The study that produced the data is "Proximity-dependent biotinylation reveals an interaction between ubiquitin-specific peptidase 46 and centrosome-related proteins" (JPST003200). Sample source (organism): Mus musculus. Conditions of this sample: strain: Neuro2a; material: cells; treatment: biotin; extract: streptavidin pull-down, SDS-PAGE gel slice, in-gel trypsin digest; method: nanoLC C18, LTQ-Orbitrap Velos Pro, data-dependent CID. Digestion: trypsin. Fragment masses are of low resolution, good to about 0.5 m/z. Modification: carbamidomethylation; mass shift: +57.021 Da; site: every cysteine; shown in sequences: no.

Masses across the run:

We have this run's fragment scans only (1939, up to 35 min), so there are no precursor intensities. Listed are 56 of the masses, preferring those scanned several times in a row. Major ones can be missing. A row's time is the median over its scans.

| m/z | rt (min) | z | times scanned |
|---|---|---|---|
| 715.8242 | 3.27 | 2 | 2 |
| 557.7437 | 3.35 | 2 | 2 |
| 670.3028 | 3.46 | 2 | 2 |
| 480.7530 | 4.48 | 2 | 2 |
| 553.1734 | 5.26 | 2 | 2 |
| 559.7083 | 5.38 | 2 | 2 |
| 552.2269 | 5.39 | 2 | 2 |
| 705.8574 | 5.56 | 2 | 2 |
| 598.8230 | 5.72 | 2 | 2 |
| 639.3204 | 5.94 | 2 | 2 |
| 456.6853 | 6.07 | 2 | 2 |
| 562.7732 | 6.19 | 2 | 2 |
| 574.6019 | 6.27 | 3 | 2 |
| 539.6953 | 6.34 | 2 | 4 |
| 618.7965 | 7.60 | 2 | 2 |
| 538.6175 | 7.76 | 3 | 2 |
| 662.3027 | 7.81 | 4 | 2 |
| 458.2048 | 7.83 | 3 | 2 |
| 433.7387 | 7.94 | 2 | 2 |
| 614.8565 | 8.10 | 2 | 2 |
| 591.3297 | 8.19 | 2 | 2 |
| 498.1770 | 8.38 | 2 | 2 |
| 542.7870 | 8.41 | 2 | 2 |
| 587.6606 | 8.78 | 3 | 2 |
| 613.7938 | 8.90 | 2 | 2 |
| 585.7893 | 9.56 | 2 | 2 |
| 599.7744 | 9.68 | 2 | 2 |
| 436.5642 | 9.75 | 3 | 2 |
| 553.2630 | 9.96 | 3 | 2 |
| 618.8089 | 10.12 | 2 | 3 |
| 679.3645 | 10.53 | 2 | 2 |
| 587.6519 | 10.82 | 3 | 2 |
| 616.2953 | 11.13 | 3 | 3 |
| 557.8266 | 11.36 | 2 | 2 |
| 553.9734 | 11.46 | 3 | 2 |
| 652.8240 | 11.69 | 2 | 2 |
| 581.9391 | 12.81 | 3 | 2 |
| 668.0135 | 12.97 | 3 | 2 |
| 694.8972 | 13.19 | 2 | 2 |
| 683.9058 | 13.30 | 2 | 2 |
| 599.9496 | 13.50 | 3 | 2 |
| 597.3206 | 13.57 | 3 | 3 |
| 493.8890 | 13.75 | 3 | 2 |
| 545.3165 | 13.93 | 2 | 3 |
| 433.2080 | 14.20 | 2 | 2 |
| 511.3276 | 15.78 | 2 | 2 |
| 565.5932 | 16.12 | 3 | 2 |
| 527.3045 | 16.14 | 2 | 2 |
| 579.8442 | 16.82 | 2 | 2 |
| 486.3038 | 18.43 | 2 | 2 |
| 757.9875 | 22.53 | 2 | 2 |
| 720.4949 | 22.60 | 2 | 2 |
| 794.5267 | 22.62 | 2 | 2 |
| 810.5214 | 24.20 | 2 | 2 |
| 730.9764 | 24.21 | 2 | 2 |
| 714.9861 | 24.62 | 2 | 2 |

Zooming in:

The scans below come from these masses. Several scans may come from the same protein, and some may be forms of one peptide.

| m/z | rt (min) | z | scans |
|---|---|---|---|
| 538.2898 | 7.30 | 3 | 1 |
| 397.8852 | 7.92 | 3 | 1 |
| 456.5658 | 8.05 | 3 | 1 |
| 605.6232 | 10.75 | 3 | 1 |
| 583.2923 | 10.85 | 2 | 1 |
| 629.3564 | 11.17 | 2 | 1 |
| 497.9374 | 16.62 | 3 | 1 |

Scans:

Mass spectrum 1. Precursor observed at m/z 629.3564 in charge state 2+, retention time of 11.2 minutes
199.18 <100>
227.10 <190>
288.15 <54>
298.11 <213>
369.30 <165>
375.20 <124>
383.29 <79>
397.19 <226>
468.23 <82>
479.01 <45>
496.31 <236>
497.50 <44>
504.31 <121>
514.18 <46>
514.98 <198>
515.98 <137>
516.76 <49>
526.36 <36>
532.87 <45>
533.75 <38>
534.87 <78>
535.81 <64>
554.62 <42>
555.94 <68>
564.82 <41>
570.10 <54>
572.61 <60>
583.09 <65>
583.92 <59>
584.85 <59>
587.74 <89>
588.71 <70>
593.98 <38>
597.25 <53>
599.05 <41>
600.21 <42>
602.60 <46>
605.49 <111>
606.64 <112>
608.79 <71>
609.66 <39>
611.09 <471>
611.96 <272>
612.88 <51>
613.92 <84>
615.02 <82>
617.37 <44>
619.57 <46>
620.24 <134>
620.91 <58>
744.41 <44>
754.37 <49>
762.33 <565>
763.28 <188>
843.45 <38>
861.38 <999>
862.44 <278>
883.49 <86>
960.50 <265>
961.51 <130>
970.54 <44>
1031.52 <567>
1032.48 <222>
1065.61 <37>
Sequence: ILAVVEEESIR
Match probability: 0.99
Matched peaks: 288.15 = y2 | 375.20 = y3 | 504.31 = y4 | 762.33 = y6 | 861.38 = y7 | 960.50 = y8 | 1031.52 = y9 | 227.10 = b2 | 298.11 = b3 | 397.19 = b4 | 496.31 = b5 | 754.37 = b7 | 883.49 = b8 | 970.54 = b9 | 744.41 = y6-H2O | 843.45 = y7-H2O | 1065.61 = b10-H2O | 199.18 = a2 | 369.30 = a4 | 620.24 = parent-H2O++ | 497.50 = b5 isotope | 763.28 = y6 isotope | 862.44 = y7 isotope | 961.51 = y8 isotope | 1032.48 = y9 isotope

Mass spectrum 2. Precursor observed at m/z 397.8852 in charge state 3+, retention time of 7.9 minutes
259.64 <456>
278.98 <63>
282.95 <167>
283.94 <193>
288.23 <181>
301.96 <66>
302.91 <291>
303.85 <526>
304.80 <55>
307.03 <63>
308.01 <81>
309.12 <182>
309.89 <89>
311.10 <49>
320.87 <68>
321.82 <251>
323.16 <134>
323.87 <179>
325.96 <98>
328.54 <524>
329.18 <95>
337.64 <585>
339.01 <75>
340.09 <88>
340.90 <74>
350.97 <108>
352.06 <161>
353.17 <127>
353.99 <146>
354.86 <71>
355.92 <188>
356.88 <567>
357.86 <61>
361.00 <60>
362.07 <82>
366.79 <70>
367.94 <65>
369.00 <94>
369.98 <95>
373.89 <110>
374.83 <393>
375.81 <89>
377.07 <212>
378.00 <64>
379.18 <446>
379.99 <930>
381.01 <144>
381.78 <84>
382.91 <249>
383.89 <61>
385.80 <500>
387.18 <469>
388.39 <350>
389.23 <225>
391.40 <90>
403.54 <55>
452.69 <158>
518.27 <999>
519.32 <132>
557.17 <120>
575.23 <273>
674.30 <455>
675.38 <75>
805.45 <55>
Sequence: KQ(deam)ESTVMVLR
Match probability: 0.85
Alternative assignments: something else (prob. 0.15)
Matched peaks: 518.27 = y4 | 259.64 = y4++ | 309.12 = y5++ | 805.45 = y7 | 575.23 = b5 | 674.30 = b6 | 337.64 = b6++ | 452.69 = b8++ | 288.23 = y2 or b5++ | 387.18 = b3 or y3 | 519.32 = y4 isotope | 675.38 = b6 isotope

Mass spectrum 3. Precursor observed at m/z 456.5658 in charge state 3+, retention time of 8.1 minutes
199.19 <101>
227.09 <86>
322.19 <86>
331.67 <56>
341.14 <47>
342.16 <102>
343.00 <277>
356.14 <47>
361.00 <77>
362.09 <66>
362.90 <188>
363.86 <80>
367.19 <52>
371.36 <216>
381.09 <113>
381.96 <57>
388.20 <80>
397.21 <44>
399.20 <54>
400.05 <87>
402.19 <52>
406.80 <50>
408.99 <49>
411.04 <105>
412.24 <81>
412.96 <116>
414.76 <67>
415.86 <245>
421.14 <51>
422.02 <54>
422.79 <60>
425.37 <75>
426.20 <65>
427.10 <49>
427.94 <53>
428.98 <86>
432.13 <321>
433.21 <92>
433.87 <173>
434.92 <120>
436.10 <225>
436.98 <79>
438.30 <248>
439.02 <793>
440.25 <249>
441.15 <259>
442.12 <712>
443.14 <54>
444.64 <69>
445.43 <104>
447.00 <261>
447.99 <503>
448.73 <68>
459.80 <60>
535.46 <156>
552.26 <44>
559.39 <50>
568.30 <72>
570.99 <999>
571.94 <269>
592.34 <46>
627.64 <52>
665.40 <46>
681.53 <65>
Sequence: not identified

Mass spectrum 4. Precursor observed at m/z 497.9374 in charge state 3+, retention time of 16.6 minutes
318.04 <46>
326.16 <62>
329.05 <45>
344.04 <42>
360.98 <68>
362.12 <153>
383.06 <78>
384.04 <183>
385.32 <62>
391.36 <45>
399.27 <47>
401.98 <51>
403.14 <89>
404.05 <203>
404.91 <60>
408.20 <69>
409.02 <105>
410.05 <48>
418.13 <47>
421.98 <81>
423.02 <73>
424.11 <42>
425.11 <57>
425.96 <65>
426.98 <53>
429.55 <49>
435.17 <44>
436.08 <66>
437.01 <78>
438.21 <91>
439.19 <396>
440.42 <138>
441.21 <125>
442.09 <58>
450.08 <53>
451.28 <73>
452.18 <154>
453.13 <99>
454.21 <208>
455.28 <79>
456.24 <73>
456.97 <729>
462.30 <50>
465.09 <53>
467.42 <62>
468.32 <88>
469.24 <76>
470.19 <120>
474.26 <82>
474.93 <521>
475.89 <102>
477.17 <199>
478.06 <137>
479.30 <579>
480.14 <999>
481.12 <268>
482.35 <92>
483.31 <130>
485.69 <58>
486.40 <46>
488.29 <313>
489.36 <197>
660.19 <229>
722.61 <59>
Sequence: ATPEEIQALMFLK isolated at M+1
Match probability: 0.35
Alternative assignments: something else (prob. 0.65)
Matched peaks: 362.12 = y6++ | 660.19 = y11++ | 399.27 = b4 | 477.17 = b9++

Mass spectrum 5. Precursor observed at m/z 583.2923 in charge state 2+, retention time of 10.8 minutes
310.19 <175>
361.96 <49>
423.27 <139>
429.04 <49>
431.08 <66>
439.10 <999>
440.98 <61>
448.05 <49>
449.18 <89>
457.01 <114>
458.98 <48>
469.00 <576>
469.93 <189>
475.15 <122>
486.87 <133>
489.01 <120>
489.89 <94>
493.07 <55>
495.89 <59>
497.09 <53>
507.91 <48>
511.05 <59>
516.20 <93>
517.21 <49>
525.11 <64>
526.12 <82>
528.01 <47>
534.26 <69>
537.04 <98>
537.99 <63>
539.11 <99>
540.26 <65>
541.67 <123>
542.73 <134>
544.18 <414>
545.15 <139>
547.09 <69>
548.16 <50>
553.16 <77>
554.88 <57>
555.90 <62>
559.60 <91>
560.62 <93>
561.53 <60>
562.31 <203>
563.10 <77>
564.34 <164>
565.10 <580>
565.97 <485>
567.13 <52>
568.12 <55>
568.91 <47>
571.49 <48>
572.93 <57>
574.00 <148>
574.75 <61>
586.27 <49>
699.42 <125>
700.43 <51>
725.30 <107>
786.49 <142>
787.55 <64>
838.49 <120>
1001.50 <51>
Sequence: unknown

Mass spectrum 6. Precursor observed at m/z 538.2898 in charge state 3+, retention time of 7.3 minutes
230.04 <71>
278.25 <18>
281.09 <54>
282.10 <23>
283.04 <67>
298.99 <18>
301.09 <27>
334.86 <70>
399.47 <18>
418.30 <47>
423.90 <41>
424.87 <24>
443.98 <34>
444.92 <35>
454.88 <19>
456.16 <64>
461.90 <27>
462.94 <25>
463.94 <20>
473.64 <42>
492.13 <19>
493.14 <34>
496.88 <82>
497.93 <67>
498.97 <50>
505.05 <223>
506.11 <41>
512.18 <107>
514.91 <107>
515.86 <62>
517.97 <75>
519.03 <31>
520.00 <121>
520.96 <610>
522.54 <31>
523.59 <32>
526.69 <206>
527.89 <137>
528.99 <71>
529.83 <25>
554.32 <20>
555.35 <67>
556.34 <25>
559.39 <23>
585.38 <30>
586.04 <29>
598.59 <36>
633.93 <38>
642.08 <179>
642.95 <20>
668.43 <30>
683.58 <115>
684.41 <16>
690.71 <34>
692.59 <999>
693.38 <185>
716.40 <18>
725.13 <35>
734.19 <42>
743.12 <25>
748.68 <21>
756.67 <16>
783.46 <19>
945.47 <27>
Sequence: TQTLDKEELHALSK
Match probability: 0.99
Matched peaks: 418.30 = y4 | 555.35 = y5 | 668.43 = y6 | 585.38 = y10++ | 642.08 = y11++ | 692.59 = y12++ | 505.05 = y13+++ | 230.04 = b2 | 559.39 = b5 | 945.47 = b8 | 683.58 = y12-H2O++ | 520.96 = b9-H2O++ | 556.34 = y5 isotope

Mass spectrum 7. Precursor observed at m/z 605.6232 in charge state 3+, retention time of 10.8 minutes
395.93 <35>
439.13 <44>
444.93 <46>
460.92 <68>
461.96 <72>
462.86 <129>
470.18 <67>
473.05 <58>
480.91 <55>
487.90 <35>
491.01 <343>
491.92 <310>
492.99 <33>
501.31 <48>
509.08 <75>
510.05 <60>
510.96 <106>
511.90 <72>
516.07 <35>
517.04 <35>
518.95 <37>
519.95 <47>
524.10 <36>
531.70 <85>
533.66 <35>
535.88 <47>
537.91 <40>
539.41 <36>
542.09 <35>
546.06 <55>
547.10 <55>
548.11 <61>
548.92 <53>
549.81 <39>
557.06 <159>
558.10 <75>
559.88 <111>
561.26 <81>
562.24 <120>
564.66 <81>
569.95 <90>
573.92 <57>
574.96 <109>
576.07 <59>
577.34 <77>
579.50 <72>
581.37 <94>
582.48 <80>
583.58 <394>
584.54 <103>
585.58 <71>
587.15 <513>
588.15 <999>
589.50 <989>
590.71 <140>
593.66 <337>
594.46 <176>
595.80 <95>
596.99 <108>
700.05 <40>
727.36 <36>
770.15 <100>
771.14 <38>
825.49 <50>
Sequence: FLTTVSM(ox)EQPEM(ox)LEK
Match probability: 0.90
Matched peaks: 583.58 = y9++ | 562.24 = b5 | 574.96 = y9-H2O++

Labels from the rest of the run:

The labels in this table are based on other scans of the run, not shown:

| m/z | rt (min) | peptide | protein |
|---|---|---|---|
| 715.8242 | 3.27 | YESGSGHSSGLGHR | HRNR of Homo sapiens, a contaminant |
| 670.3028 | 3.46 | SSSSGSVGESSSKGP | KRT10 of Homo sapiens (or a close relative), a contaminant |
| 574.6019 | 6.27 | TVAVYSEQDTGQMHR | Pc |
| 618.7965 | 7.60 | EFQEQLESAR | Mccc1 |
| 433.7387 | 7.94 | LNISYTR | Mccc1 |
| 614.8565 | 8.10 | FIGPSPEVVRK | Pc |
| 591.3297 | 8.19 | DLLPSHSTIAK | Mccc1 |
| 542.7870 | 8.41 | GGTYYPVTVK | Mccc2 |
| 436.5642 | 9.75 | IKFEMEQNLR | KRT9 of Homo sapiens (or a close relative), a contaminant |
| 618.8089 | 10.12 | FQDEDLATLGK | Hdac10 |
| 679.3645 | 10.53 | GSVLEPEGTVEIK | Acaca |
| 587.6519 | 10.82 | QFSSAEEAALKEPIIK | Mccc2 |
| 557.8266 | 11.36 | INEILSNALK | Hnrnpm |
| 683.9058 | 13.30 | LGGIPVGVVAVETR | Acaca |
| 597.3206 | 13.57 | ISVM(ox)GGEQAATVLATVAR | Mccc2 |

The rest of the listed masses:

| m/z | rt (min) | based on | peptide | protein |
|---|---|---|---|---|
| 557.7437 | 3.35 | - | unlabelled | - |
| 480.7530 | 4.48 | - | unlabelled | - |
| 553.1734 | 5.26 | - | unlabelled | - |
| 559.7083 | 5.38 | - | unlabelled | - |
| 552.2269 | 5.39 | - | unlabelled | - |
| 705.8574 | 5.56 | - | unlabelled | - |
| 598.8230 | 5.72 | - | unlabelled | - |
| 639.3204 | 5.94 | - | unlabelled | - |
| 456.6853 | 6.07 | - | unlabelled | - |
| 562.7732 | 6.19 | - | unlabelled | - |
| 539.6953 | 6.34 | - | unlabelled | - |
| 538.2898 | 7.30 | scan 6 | TQTLDKEELHALSK | Hdac10 |
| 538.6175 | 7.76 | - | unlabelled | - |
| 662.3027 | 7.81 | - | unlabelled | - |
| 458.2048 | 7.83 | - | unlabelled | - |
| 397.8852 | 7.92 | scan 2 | KQ(deam)ESTVMVLR | Puf60 |
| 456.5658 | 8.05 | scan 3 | unlabelled | - |
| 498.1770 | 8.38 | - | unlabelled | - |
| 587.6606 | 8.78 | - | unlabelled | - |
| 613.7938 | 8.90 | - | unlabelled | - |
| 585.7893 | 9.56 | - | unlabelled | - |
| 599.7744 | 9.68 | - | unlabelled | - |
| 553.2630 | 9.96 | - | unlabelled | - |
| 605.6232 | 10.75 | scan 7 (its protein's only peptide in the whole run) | FLTTVSM(ox)EQPEM(ox)LEK | Gstk1 (rests on one peptide) |
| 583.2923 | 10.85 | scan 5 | unlabelled | - |
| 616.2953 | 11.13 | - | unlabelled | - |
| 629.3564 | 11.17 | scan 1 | ILAVVEEESIR | Hdac10 |
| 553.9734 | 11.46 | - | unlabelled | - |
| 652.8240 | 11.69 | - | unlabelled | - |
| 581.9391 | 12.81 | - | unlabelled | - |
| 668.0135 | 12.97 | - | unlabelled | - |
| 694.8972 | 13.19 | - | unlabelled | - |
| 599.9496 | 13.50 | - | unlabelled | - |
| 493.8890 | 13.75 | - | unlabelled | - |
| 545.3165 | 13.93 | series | likely an ethoxylated polymer, one of a series 44.026 Da apart in neutral mass | - |
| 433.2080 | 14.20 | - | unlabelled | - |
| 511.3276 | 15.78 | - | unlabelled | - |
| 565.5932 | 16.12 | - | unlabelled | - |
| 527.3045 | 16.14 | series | likely an ethoxylated polymer, one of a series 44.026 Da apart in neutral mass | - |
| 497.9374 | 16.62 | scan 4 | ATPEEIQALMFLK isolated at M+1 (only a guess) | Hdac10, if the peptide is right |
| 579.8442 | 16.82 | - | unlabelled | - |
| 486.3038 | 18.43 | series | likely an ethoxylated polymer, one of a series 44.026 Da apart in neutral mass | - |
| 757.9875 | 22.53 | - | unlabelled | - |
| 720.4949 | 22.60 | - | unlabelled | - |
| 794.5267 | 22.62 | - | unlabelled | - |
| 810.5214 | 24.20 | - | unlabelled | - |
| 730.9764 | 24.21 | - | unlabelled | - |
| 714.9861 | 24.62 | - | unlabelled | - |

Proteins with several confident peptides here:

- Scans 1 and 6: 2 peptides of Polyamine deacetylase HDAC10 (Hdac10, Q6P3E7). These scans cover residues 75-88 and 603-613 of its 666 residues. Scan 4 may belong here too.